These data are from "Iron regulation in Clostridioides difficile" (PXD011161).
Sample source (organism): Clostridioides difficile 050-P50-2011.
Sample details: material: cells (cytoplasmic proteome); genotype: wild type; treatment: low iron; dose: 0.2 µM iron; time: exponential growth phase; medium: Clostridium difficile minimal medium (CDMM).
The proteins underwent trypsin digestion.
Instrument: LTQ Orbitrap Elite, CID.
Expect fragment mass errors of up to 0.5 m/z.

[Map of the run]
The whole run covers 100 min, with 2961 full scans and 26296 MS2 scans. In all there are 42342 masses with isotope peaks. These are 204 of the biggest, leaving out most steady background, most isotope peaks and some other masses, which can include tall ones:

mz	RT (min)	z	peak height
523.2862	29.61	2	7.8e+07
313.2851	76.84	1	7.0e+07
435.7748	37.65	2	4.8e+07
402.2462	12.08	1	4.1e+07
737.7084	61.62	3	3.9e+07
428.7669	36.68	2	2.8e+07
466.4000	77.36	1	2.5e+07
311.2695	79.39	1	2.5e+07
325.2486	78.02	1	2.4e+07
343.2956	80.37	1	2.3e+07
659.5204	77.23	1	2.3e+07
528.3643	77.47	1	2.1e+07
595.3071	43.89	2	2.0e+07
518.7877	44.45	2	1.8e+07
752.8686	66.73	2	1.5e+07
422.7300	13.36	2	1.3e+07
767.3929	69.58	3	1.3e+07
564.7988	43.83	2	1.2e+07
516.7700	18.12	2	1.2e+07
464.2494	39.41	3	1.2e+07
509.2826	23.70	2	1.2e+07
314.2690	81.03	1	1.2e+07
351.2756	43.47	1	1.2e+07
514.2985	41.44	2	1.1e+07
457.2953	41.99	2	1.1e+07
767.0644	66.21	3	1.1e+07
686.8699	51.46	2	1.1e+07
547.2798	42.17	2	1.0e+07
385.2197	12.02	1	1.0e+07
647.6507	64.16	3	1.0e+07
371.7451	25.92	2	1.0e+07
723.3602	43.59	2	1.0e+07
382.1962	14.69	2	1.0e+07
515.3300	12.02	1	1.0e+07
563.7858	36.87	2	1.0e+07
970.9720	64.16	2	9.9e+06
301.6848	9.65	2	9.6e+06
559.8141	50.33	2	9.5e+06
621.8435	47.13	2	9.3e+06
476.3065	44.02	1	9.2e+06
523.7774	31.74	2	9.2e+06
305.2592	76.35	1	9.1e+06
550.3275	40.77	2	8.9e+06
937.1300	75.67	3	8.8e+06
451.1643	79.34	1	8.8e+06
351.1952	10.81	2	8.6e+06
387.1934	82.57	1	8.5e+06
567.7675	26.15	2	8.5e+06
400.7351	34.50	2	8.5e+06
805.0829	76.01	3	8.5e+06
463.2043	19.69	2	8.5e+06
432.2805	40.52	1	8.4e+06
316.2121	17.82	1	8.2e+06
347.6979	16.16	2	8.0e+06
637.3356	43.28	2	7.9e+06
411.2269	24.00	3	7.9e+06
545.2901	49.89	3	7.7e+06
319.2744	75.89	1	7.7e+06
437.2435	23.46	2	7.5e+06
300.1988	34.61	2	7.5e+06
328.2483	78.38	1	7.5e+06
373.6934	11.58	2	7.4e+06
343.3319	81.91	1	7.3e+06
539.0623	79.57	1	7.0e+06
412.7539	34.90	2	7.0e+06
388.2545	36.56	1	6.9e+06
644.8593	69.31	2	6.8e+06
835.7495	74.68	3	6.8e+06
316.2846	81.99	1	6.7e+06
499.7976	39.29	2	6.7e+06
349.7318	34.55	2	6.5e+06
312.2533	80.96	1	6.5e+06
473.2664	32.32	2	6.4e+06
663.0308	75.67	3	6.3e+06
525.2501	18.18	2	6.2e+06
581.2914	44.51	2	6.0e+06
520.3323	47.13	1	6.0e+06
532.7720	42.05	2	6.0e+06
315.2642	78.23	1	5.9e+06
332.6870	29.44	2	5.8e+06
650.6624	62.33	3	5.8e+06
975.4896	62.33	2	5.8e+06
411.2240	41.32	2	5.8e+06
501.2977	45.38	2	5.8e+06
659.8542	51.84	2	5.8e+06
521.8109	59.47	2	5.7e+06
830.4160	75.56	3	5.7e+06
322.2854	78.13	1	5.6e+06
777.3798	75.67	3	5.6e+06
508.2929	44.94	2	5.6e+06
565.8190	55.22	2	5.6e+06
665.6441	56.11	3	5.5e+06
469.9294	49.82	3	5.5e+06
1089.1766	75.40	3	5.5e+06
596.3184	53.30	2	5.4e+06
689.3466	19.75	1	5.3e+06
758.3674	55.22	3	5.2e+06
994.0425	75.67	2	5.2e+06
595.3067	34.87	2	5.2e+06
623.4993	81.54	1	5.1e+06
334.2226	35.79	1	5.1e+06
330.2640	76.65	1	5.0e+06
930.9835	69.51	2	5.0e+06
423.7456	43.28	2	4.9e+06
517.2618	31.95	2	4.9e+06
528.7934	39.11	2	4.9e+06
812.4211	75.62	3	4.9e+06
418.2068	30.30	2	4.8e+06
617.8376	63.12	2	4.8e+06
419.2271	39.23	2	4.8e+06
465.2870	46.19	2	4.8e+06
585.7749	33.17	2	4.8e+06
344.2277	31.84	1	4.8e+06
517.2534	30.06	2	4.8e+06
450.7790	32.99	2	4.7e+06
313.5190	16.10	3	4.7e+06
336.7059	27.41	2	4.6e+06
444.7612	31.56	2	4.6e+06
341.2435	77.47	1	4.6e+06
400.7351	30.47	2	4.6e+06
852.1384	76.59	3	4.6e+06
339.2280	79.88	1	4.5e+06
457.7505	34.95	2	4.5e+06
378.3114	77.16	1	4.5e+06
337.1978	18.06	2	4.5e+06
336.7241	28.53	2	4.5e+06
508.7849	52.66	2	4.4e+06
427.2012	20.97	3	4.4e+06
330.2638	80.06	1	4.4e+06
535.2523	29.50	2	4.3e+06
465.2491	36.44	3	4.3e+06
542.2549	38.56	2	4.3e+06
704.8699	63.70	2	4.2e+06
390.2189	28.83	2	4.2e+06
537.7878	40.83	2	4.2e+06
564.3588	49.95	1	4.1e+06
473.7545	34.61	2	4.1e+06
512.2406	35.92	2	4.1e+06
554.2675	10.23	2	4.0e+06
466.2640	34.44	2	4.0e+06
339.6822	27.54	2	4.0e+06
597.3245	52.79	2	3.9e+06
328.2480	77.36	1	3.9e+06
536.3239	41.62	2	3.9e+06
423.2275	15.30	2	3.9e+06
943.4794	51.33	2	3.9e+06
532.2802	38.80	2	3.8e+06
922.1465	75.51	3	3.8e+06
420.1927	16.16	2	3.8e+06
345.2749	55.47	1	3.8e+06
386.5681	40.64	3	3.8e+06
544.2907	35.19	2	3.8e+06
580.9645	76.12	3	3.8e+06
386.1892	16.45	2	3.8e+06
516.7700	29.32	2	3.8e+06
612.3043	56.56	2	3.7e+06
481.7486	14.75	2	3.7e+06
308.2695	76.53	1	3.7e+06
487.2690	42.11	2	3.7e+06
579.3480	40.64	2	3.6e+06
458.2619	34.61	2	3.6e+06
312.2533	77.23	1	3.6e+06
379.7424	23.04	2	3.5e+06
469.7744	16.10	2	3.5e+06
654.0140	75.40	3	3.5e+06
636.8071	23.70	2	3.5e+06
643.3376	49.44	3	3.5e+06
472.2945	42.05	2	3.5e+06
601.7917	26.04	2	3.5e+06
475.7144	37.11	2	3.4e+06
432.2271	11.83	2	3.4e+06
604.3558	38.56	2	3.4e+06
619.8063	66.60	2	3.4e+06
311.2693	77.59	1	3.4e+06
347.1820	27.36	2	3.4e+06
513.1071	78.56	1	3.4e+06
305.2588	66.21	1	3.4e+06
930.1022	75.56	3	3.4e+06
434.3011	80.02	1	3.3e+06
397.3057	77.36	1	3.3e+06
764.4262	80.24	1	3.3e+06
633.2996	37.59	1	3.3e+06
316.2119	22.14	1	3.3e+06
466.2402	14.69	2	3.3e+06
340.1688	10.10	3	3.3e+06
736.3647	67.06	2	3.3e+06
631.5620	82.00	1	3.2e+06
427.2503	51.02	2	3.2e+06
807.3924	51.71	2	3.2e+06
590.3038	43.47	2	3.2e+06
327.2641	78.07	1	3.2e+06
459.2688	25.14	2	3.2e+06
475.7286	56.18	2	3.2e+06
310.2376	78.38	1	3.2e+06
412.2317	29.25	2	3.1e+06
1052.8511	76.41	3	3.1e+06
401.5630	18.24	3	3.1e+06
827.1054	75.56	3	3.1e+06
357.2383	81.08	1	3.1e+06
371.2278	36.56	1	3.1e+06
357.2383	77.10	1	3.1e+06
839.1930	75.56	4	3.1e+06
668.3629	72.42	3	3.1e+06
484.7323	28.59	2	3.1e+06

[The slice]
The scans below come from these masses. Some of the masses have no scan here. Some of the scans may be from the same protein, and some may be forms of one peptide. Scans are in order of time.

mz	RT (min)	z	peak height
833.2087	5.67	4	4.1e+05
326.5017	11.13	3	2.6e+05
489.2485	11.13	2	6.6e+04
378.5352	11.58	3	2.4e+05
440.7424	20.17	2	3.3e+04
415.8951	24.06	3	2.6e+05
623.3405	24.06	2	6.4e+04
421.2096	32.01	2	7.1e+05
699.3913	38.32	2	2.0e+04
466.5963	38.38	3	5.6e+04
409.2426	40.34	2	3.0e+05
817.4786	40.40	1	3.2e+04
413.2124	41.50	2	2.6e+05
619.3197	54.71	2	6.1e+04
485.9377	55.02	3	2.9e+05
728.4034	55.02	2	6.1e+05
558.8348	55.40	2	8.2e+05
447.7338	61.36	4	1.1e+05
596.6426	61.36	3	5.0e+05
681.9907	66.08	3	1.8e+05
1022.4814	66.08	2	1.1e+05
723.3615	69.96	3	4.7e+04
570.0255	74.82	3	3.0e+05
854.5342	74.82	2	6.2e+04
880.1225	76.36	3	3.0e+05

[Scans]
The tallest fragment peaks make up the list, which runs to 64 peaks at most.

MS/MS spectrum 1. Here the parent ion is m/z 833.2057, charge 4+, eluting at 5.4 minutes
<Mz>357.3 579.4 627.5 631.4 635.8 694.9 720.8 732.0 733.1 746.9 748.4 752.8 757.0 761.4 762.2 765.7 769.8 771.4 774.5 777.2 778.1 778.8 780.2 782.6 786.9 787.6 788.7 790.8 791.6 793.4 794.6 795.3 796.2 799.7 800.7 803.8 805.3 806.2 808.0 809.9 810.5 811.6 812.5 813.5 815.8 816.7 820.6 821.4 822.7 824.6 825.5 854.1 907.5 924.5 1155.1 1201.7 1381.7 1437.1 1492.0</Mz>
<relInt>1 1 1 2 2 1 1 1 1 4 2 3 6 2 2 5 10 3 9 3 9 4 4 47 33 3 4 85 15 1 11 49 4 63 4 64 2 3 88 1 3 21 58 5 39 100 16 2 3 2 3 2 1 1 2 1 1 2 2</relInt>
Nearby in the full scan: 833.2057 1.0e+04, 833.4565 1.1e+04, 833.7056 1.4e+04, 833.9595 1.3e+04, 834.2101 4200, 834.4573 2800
Interpreted peaks: no assignments
Putative peptide: no confident match

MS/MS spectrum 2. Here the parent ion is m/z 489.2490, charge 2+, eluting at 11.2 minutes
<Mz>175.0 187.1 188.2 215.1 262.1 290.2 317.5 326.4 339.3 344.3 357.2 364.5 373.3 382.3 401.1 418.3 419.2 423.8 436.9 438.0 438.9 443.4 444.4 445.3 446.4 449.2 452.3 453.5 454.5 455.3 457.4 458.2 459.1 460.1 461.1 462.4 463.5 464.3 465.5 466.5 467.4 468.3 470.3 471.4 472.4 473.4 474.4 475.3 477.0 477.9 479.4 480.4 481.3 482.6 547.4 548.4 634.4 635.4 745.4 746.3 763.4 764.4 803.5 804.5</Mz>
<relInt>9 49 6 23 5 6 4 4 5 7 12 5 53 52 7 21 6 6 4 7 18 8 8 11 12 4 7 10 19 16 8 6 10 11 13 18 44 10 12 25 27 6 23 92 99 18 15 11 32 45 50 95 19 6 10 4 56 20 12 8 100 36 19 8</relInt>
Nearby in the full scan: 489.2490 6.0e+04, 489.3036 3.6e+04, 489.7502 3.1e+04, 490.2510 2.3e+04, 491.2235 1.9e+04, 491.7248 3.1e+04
Interpreted peaks:
175.0 → y1 +R
290.2 → y2 +D
418.3 → y3 +K
547.4 → y4 +E
634.4 → y5 +S
763.4 → y6 +E
382.3 → y6²⁺
438.9 → y7²⁺ +L
215.1 → b2 +TL
344.3 → b3 +E
803.5 → b7
745.4 → y6-H2O
187.1 → a2
480.4 → p-H2O²⁺
419.2 → y3 M+1
548.4 → y4 M+1
635.4 → y5 M+1
764.4 → y6 M+1
804.5 → b7 M+1
Putative peptide: TLESEKDR 0.99
Source protein: Ferrous iron transport protein B (feoB2, Q180B7)

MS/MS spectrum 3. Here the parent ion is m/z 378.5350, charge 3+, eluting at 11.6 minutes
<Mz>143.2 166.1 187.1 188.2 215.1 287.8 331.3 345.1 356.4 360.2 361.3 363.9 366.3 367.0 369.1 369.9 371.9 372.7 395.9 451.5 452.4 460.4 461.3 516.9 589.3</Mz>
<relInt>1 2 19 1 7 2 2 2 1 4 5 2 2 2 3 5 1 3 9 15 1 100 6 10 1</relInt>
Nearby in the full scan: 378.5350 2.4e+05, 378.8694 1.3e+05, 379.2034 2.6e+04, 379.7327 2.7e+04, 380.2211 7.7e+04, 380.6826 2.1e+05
Against scan 2, the neutral mass is about 156.10 Da heavier. Recurring here: that scan's b2. Moved by the same mass, divided by the ion's charge: that scan's y1 to 331.3 (y2 here), y6²⁺ to 460.4 (y7²⁺ here), y7²⁺ to 516.9 (y8²⁺ here).
Interpreted peaks:
331.3 → y2 +RR
287.8 → y4²⁺ +KD
395.9 → y6²⁺ +SE
460.4 → y7²⁺ +E
516.9 → y8²⁺ +L
215.1 → b2 +TL
451.5 → y7-H2O²⁺
187.1 → a2
372.7 → p-H2O³⁺
Putative peptide: TLESEKDRR 0.99
Source protein: Ferrous iron transport protein B (feoB2, Q180B7)

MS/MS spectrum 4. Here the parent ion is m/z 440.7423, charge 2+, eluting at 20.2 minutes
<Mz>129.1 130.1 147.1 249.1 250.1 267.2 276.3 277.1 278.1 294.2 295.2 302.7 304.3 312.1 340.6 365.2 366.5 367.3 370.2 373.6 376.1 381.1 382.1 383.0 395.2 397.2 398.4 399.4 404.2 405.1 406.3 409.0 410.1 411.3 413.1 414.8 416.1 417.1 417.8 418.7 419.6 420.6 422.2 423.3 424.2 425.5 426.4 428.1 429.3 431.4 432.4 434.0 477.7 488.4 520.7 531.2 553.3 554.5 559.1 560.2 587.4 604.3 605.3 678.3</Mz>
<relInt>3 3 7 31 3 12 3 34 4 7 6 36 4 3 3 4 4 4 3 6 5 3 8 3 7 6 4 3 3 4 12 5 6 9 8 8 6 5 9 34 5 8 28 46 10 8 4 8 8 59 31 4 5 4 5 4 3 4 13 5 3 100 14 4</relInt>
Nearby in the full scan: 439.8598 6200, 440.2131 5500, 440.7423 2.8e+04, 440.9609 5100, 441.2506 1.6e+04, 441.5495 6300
Interpreted peaks:
147.1 → y1 +K
276.3 → y2 +E
404.2 → y3 +K
604.3 → y5 +VT
302.7 → y5²⁺
277.1 → b2 +EF
376.1 → b3 +V
129.1 → y1-H2O
130.1 → y1-NH3
249.1 → a2
431.4 → p-H2O²⁺
Putative peptide: EFVTKEK 0.30 or anything else 0.70
Source protein: 2-hydroxyacyl-CoA dehydratase (bcrB, A0AAX3GZ66), if the peptide is right

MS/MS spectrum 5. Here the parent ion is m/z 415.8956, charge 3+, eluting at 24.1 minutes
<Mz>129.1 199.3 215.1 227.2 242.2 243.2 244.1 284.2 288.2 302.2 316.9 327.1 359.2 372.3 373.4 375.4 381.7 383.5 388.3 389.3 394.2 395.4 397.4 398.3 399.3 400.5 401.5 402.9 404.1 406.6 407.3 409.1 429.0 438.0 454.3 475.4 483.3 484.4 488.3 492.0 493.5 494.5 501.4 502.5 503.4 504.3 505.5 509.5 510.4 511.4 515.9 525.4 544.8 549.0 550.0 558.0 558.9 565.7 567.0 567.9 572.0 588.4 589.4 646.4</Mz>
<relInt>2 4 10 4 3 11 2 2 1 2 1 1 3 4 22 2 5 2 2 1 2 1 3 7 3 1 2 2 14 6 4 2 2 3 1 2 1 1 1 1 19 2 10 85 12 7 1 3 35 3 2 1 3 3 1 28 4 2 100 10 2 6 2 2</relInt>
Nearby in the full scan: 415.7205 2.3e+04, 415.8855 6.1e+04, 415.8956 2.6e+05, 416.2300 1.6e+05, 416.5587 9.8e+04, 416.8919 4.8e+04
Interpreted peaks:
373.4 → y7²⁺
438.0 → y8²⁺ +E
502.5 → y9²⁺ +E
567.0 → y10²⁺ +E
243.2 → b2 +IE
372.3 → b3 +E
501.4 → b4 +E
359.2 → y3-NH3
493.5 → y9-H2O²⁺
558.0 → y10-H2O²⁺
215.1 → a2
Putative peptide: IEEEIKGATQK 0.99
Source protein: Ferrous iron transport protein B (feoB2, Q180B7)

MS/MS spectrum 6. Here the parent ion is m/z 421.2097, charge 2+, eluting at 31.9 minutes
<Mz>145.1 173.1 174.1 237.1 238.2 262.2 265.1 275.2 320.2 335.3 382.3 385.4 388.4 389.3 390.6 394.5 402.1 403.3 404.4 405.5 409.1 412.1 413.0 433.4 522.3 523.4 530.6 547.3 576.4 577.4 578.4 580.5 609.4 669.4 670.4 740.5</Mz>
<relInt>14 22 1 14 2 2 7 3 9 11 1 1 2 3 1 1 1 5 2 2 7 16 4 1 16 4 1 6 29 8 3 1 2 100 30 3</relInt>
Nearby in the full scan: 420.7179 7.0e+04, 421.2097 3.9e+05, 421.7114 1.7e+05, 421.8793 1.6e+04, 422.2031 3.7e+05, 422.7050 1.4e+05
Interpreted peaks:
262.2 → y2 +DK
409.1 → y3 +M[Oxidation]
522.3 → y4 +L
669.4 → y5 +F
335.3 → y5²⁺
740.5 → y6 +A
173.1 → b2 +TA
320.2 → b3 +F
145.1 → a2
412.1 → p-H2O²⁺
523.4 → y4 M+1
670.4 → y5 M+1
Putative peptide: TAFLM[Oxidation]DK 0.99
Source protein: Ferrous iron transport protein B (feoB2, Q180B7)

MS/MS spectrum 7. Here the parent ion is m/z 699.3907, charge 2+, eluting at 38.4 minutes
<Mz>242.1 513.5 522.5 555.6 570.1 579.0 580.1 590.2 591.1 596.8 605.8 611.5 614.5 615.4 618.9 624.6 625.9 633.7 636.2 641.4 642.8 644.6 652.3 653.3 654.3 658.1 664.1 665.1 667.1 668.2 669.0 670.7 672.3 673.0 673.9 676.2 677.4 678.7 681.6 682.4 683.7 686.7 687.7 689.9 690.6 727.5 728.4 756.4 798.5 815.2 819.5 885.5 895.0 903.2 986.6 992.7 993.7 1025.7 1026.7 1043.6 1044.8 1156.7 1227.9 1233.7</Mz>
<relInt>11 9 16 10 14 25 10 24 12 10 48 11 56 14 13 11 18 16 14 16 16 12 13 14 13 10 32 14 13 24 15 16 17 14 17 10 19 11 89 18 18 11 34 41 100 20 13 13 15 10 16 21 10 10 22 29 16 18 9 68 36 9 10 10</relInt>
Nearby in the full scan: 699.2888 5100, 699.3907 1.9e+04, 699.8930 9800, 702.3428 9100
Interpreted peaks:
727.5 → y7
798.5 → y8 +A
885.5 → y9 +S
986.6 → y10 +T
1043.6 → y11 +G
522.5 → y11²⁺
1156.7 → y12 +L
579.0 → y12²⁺
614.5 → y13²⁺ +A
242.1 → b3 +GIA
992.7 → b11
1233.7 → b14-H2O
513.5 → b6 or y11-H2O²⁺
690.6 → p-H2O²⁺
993.7 → b11 M+1
1044.8 → y11 M+1
Putative peptide: GIALGTSAHALGTTK 0.99
Source protein: Transporter, LrgB family (yohK, A0AB74QCM2)

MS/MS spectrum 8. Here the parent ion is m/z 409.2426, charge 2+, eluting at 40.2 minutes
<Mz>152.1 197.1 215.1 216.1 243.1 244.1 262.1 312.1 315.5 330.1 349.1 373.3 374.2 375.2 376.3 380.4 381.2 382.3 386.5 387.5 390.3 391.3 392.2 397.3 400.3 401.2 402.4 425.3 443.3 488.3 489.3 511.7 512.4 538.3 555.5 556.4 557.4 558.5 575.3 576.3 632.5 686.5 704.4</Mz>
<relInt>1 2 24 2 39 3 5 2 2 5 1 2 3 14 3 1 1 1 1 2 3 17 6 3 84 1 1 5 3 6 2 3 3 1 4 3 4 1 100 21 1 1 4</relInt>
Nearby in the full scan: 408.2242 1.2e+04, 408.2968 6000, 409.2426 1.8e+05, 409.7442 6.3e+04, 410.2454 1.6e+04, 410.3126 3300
Interpreted peaks:
262.1 → y2 +SR
375.2 → y3 +L
488.3 → y4 +I
575.3 → y5 +S
704.4 → y6 +E
243.1 → b2 +LE
330.1 → b3 +S
443.3 → b4 +I
557.4 → y5-H2O
425.3 → b4-H2O
215.1 → a2
400.3 → p-H2O²⁺
376.3 → y3 M+1
489.3 → y4 M+1
558.5 → y5-H2O M+1
576.3 → y5 M+1
Putative peptide: LESILSR 0.99
Source protein: Ferrous iron transport protein B (feoB2, Q180B7)

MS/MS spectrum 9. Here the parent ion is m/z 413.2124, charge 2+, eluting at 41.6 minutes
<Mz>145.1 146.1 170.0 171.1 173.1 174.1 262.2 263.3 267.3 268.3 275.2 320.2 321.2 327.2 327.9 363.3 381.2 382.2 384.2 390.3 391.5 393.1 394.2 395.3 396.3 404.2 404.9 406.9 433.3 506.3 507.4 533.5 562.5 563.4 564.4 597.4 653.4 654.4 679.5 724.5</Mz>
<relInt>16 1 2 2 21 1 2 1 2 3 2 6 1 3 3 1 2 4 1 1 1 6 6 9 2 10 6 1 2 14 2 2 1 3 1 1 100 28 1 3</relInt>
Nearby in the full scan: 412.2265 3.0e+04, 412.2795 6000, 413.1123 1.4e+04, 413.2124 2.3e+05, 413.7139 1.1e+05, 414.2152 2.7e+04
Compared with scan 6, this peptide measures about 15.99 Da lighter. Recurring here: scan 6's b2, b3 and y2. Shifted by that mass, divided by the ion's charge: scan 6's y3 to 393.1, y4 to 506.3, y5 to 653.4, y5²⁺ to 327.2, y6 to 724.5.
Interpreted peaks:
262.2 → y2 +DK
393.1 → y3 +M
506.3 → y4 +L
653.4 → y5 +F
327.2 → y5²⁺
724.5 → y6 +A
173.1 → b2 +TA
320.2 → b3 +F
433.3 → b4 +L
145.1 → a2
404.2 → p-H2O²⁺
507.4 → y4 M+1
654.4 → y5 M+1
Putative peptide: TAFLMDK 0.99
Source protein: Ferrous iron transport protein B (feoB2, Q180B7)

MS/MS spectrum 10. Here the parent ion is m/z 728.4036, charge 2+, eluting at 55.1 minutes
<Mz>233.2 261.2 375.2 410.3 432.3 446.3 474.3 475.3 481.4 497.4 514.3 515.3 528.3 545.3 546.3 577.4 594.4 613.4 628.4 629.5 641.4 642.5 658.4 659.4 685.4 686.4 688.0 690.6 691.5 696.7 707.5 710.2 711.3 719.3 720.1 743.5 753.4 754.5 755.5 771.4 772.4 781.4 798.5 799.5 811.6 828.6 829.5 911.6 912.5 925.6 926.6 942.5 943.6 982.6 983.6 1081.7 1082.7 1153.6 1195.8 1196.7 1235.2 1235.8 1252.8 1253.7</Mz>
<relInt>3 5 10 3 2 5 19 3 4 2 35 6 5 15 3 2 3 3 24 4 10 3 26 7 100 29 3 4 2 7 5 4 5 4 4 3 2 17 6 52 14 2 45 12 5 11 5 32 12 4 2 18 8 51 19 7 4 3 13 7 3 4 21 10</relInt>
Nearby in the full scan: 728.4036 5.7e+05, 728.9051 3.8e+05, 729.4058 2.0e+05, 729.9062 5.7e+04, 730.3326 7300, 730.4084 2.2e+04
Interpreted peaks:
514.3 → y5
628.4 → y6 +N
685.4 → y7 +G
798.5 → y8 +L
911.6 → y9 +L
982.6 → y10 +A
1081.7 → y11 +V
1195.8 → y12 +N
261.2 → b2 +M[Oxidation]I
375.2 → b3 +N
474.3 → b4 +V
545.3 → b5 +A
658.4 → b6 +L
771.4 → b7 +L
828.6 → b8 +G
942.5 → b9 +N
1153.6 → b11 +PN
1252.8 → b12 +V
497.4 → y5-NH3
781.4 → y8-NH3
528.3 → b5-NH3
641.4 → b6-NH3
753.4 → b7-H2O
754.5 → b7-NH3
811.6 → b8-NH3
925.6 → b9-NH3
1235.8 → b12-NH3
233.2 → a2
446.3 → a4
743.5 → a7
475.3 → b4 M+1
515.3 → y5 M+1
546.3 → b5 M+1
629.5 → y6 M+1
642.5 → b6-NH3 M+1
659.4 → b6 M+1
686.4 → y7 M+1
755.5 → b7-NH3 M+1
772.4 → b7 M+1
799.5 → y8 M+1
829.5 → b8 M+1
912.5 → y9 M+1
926.6 → b9-NH3 M+1
943.6 → b9 M+1
983.6 → y10 M+1
1082.7 → y11 M+1
1196.7 → y12 M+1
1253.7 → b12 M+1
Putative peptide: M[Oxidation]INVALLGNPNVGK 0.99
Source protein: Ferrous iron transport protein B (feoB2, Q180B7)

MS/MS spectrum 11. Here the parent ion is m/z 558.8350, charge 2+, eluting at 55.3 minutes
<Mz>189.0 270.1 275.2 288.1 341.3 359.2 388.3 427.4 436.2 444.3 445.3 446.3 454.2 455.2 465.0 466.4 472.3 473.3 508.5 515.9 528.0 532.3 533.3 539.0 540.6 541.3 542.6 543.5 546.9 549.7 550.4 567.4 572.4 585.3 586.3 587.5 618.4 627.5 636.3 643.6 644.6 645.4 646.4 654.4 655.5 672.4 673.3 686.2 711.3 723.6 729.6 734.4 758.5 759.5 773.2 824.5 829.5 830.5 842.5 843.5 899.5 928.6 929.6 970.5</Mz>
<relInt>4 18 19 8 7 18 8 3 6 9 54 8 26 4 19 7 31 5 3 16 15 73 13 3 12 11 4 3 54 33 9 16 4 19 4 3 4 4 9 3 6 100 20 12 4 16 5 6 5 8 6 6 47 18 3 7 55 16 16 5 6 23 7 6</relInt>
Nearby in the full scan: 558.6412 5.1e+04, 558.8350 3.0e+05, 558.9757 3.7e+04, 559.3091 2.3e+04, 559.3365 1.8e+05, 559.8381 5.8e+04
Interpreted peaks:
275.2 → y3 +GAK
388.3 → y4 +L
445.3 → y5 +G
532.3 → y6 +S
645.4 → y7 +L
758.5 → y8 +I
829.5 → y9 +A
928.6 → y10 +V
465.0 → y10²⁺
508.5 → y11²⁺ +S
189.0 → b2 +TS
288.1 → b3 +V
359.2 → b4 +A
472.3 → b5 +I
585.3 → b6 +L
672.4 → b7 +S
842.5 → b9 +GL
899.5 → b10 +G
970.5 → b11 +A
270.1 → b3-H2O
341.3 → b4-H2O
454.2 → b5-H2O
567.4 → b6-H2O
654.4 → b7-H2O
824.5 → b9-H2O
444.3 → a5
549.7 → p-H2O²⁺
446.3 → y5 M+1
473.3 → b5 M+1
533.3 → y6 M+1
586.3 → b6 M+1
646.4 → y7 M+1
655.5 → b7-H2O M+1
673.3 → b7 M+1
759.5 → y8 M+1
830.5 → y9 M+1
843.5 → b9 M+1
929.6 → y10 M+1
Putative peptide: TSVAILSGLGAK 0.99
Source protein: Ferrous iron transport protein B (feoB2, Q180B7)

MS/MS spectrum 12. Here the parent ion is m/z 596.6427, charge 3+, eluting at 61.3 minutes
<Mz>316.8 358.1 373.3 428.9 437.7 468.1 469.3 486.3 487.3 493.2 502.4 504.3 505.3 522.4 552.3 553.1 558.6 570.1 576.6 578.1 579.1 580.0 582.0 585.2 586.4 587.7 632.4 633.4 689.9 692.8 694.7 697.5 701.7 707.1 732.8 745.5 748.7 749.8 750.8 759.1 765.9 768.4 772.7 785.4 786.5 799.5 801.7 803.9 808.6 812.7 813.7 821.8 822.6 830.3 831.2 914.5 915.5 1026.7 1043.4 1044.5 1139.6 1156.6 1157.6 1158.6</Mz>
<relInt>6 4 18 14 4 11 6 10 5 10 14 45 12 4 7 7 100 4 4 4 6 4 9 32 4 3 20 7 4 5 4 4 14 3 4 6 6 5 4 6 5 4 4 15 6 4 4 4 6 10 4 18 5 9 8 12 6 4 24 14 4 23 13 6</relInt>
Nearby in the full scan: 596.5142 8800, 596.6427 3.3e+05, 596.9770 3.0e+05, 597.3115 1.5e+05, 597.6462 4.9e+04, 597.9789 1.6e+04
Compared with scan 5, the neutral mass is about 542.24 Da heavier. The peaks in common include scan 5's y7²⁺, y8²⁺ and y9²⁺. Moved by the same mass: that scan's b2 to 785.4 (b7 here), b3 to 914.5 (b8 here), b4 to 1043.4 (b9 here).
Interpreted peaks:
504.3 → y5
632.4 → y6 +K
745.5 → y7 +I
373.3 → y7²⁺
437.7 → y8²⁺ +E
502.4 → y9²⁺ +E
701.7 → y12²⁺ +RIE
468.1 → y12³⁺
759.1 → y13²⁺ +D
808.6 → y14²⁺ +V
558.6 → y15³⁺ +G
785.4 → b7
914.5 → b8 +E
1043.4 → b9 +E
522.4 → b9²⁺
1156.6 → b10 +I
707.1 → b13²⁺ +KGA
821.8 → b15²⁺ +TQ
486.3 → y5-H2O
768.4 → b7-NH3
812.7 → b15-H2O²⁺
428.9 → y8-H2O²⁺ or b11³⁺
505.3 → y5 M+1
633.4 → y6 M+1
786.5 → b7 M+1
915.5 → b8 M+1
1044.5 → b9 M+1
1157.6 → b10 M+1
Putative peptide: N[Deamidated]GVDRIEEEIKGATQK 0.90
Source protein: Ferrous iron transport protein B (feoB2, Q180B7)

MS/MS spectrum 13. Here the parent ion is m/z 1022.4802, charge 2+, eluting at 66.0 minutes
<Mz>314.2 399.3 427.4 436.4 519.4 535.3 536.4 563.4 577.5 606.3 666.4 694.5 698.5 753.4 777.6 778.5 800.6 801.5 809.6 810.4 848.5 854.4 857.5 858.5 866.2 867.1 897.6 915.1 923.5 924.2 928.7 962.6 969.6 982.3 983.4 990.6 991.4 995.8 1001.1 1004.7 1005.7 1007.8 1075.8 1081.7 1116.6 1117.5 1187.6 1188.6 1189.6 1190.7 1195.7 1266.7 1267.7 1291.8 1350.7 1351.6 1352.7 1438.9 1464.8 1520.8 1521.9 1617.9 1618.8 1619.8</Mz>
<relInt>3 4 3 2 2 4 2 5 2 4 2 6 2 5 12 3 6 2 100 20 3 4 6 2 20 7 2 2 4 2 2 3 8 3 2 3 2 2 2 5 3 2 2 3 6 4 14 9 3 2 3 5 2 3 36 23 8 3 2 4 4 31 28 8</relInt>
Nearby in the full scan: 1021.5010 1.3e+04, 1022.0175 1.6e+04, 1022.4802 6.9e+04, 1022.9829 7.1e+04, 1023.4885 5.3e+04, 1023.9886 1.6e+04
Interpreted peaks:
519.4 → y4
606.3 → y5 +S
753.4 → y6 +F
854.4 → y7 +T
969.6 → y8 +D
1116.6 → y9 +M[Oxidation]
1187.6 → y10 +A
1350.7 → y11 +Y
1520.8 → y13 +GI
1617.9 → y14 +P
809.6 → y14²⁺
866.2 → y15²⁺ +L
923.5 → y16²⁺ +D
314.2 → b3 +VVD
427.4 → b4 +L
694.5 → b7 +PGI
857.5 → b8 +Y
928.7 → b9 +A
1291.8 → b12 +M[Oxidation]DT
1438.9 → b13 +F
563.4 → b6-H2O
399.3 → a4
858.5 → b8 M+1
1117.5 → y9 M+1
1188.6 → y10 M+1
1351.6 → y11 M+1
1521.9 → y13 M+1
1618.8 → y14 M+1
Putative peptide: VVDLPGIYAM[Oxidation]DTFSNEEK 0.99
Source protein: Ferrous iron transport protein B (feoB2, Q180B7)

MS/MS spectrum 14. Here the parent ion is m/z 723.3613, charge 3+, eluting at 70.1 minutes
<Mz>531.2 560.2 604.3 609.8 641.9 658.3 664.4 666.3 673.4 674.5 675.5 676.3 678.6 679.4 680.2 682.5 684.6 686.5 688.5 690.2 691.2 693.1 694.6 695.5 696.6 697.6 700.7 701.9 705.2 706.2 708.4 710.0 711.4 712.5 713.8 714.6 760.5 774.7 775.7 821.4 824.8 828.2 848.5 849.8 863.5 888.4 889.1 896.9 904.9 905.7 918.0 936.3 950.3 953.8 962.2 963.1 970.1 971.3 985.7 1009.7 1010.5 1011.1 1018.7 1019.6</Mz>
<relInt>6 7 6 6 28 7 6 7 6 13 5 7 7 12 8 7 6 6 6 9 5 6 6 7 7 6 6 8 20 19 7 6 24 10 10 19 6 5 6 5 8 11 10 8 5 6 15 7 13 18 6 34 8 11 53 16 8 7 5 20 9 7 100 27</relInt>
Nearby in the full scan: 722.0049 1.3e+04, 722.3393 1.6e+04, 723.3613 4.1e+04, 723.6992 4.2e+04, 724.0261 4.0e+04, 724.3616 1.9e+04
Interpreted peaks: no assignments
Putative peptide: no confident match

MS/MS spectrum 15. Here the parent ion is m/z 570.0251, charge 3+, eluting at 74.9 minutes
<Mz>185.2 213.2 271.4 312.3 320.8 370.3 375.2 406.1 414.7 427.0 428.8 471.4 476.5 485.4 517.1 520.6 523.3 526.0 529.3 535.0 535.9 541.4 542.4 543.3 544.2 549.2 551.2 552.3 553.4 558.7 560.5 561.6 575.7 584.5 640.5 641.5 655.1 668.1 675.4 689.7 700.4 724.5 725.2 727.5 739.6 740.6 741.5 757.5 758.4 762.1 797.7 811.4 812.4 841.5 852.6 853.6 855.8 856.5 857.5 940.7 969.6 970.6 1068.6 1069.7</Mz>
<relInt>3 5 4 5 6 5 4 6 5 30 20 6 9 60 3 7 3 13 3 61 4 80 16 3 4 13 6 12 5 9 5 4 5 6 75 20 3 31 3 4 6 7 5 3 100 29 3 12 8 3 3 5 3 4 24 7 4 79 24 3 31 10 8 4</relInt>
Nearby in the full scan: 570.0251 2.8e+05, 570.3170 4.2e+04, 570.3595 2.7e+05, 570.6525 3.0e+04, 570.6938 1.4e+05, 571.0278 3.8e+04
Interpreted peaks:
541.4 → y5
640.5 → y6 +V
320.8 → y6²⁺
739.6 → y7 +V
852.6 → y8 +I
427.0 → y8²⁺
700.4 → b6
757.5 → b7 +G
856.5 → b8 +V
428.8 → b8²⁺
969.6 → b9 +I
485.4 → b9²⁺
1068.6 → b10 +V
535.0 → b10²⁺
584.5 → b11²⁺ +V
312.3 → b3-NH3
526.0 → b10-H2O²⁺
476.5 → y9²⁺ or b9-H2O²⁺
542.4 → y5 M+1
641.5 → y6 M+1
740.6 → y7 M+1
853.6 → y8 M+1
857.5 → b8 M+1
970.6 → b9 M+1
1069.7 → b10 M+1
Putative peptide: KLSEELGVIVVPIIAK 0.99
Source protein: Ferrous iron transport protein B (feoB2, Q180B7)

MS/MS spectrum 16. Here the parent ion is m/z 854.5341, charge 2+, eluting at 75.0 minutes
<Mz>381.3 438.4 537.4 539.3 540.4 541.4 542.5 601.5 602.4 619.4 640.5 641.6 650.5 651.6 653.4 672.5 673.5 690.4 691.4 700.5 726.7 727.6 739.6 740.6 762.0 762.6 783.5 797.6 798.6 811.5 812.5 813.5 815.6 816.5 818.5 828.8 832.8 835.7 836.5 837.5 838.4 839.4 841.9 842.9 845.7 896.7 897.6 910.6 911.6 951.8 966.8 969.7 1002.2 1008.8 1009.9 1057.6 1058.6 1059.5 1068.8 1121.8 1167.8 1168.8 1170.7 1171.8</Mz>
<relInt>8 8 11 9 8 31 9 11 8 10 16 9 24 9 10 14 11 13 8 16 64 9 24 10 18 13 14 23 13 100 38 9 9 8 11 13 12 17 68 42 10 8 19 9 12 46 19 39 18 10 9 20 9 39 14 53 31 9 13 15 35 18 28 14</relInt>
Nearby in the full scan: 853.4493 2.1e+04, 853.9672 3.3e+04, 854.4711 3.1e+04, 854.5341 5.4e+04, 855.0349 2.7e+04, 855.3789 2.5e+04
The same neutral mass as scan 15, in a different charge state and at about the same time. Shared peaks include scan 15's b6, b9, b10, y5, y6 and y7.
Interpreted peaks:
541.4 → y5
640.5 → y6 +V
739.6 → y7 +V
951.8 → y9 +VI
1008.8 → y10 +G
1121.8 → y11 +L
700.5 → b6
969.7 → b9 +GVI
1068.8 → b10 +V
1167.8 → b11 +V
672.5 → a6
845.7 → p-H2O²⁺
542.5 → y5 M+1
641.6 → y6 M+1
1009.9 → y10 M+1
1168.8 → b11 M+1
Putative peptide: KLSEELGVIVVPIIAK 0.90
Source protein: Ferrous iron transport protein B (feoB2, Q180B7)

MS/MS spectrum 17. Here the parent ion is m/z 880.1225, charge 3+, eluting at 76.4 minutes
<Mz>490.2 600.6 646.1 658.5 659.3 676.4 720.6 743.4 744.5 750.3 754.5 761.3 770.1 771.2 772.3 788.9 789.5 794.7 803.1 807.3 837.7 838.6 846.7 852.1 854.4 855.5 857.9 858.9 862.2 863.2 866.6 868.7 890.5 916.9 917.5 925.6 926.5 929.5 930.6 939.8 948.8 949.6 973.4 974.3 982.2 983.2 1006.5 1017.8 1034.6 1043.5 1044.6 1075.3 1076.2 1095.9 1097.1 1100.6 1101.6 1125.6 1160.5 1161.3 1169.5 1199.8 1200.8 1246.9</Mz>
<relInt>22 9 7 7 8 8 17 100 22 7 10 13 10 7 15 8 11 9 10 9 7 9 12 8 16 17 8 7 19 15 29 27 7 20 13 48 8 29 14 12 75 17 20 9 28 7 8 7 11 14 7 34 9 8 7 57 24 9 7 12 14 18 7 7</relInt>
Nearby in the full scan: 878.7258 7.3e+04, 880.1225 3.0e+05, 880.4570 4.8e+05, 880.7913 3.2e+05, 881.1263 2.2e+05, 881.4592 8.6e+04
Interpreted peaks:
490.2 → y4
743.4 → y7 +PGV
929.5 → y8 +W
1043.5 → y9 +N
1100.6 → y10 +G
1199.8 → y11 +V
803.1 → y14²⁺ +NQY
925.6 → y17²⁺ +TGS
982.2 → y18²⁺ +L
1095.9 → y20²⁺ +NL
676.4 → b6
890.5 → b8 +LT
1034.6 → b10 +GS
720.6 → b13²⁺ +NQY
770.1 → b14²⁺ +V
855.5 → b16²⁺ +GN
948.8 → b17²⁺ +W
1075.3 → b20²⁺ +PGV
1125.6 → b21²⁺ +T
659.3 → b6-NH3
789.5 → b15-H2O²⁺ or b7
846.7 → y15²⁺ or b16-H2O²⁺
744.5 → y7 M+1
930.6 → y8 M+1
1044.6 → y9 M+1
1101.6 → y10 M+1
1200.8 → y11 M+1
Putative peptide: TTVFNLLTGSNQYVGNWPGVTIEK 0.99
Source protein: Ferrous iron transport protein B (feoB2, Q180B7)

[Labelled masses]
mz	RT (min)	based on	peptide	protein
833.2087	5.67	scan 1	not assigned	-
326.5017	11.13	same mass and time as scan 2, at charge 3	TLESEKDR	feoB2
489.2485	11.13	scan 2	TLESEKDR	feoB2
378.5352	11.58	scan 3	TLESEKDRR	feoB2
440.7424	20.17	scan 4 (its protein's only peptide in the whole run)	EFVTKEK (only a guess)	bcrB, if the peptide is right (rests on one peptide)
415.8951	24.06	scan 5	IEEEIKGATQK	feoB2
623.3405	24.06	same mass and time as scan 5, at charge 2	IEEEIKGATQK	feoB2
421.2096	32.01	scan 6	TAFLM[Oxidation]DK	feoB2
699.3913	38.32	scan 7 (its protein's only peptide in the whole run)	GIALGTSAHALGTTK	yohK (rests on one peptide)
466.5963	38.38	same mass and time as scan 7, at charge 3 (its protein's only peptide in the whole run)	GIALGTSAHALGTTK	yohK (rests on one peptide)
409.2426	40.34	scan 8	LESILSR	feoB2
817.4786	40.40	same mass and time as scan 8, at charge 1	LESILSR	feoB2
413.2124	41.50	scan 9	TAFLMDK	feoB2
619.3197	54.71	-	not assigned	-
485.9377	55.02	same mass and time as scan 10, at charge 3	M[Oxidation]INVALLGNPNVGK	feoB2
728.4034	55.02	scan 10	M[Oxidation]INVALLGNPNVGK	feoB2
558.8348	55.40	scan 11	TSVAILSGLGAK	feoB2
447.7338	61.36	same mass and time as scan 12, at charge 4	N[Deamidated]GVDRIEEEIKGATQK	feoB2
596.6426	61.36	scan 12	N[Deamidated]GVDRIEEEIKGATQK	feoB2
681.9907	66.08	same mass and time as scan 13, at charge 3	VVDLPGIYAM[Oxidation]DTFSNEEK	feoB2
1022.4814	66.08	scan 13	VVDLPGIYAM[Oxidation]DTFSNEEK	feoB2
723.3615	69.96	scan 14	not assigned	-
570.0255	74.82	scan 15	KLSEELGVIVVPIIAK	feoB2
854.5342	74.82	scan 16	KLSEELGVIVVPIIAK	feoB2
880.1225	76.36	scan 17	TTVFNLLTGSNQYVGNWPGVTIEK	feoB2

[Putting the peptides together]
- Scans 2, 3, 5, 6, 8, 9, 10, 11, 12, 13, 15, 16 and 17: 11 peptides of Ferrous iron transport protein B (feoB2, Q180B7). These scans cover residues 1-38, 49-66, 127-142, 145-160, 178-184, 301-307, 338-346 and 492-503 of its 648 residues.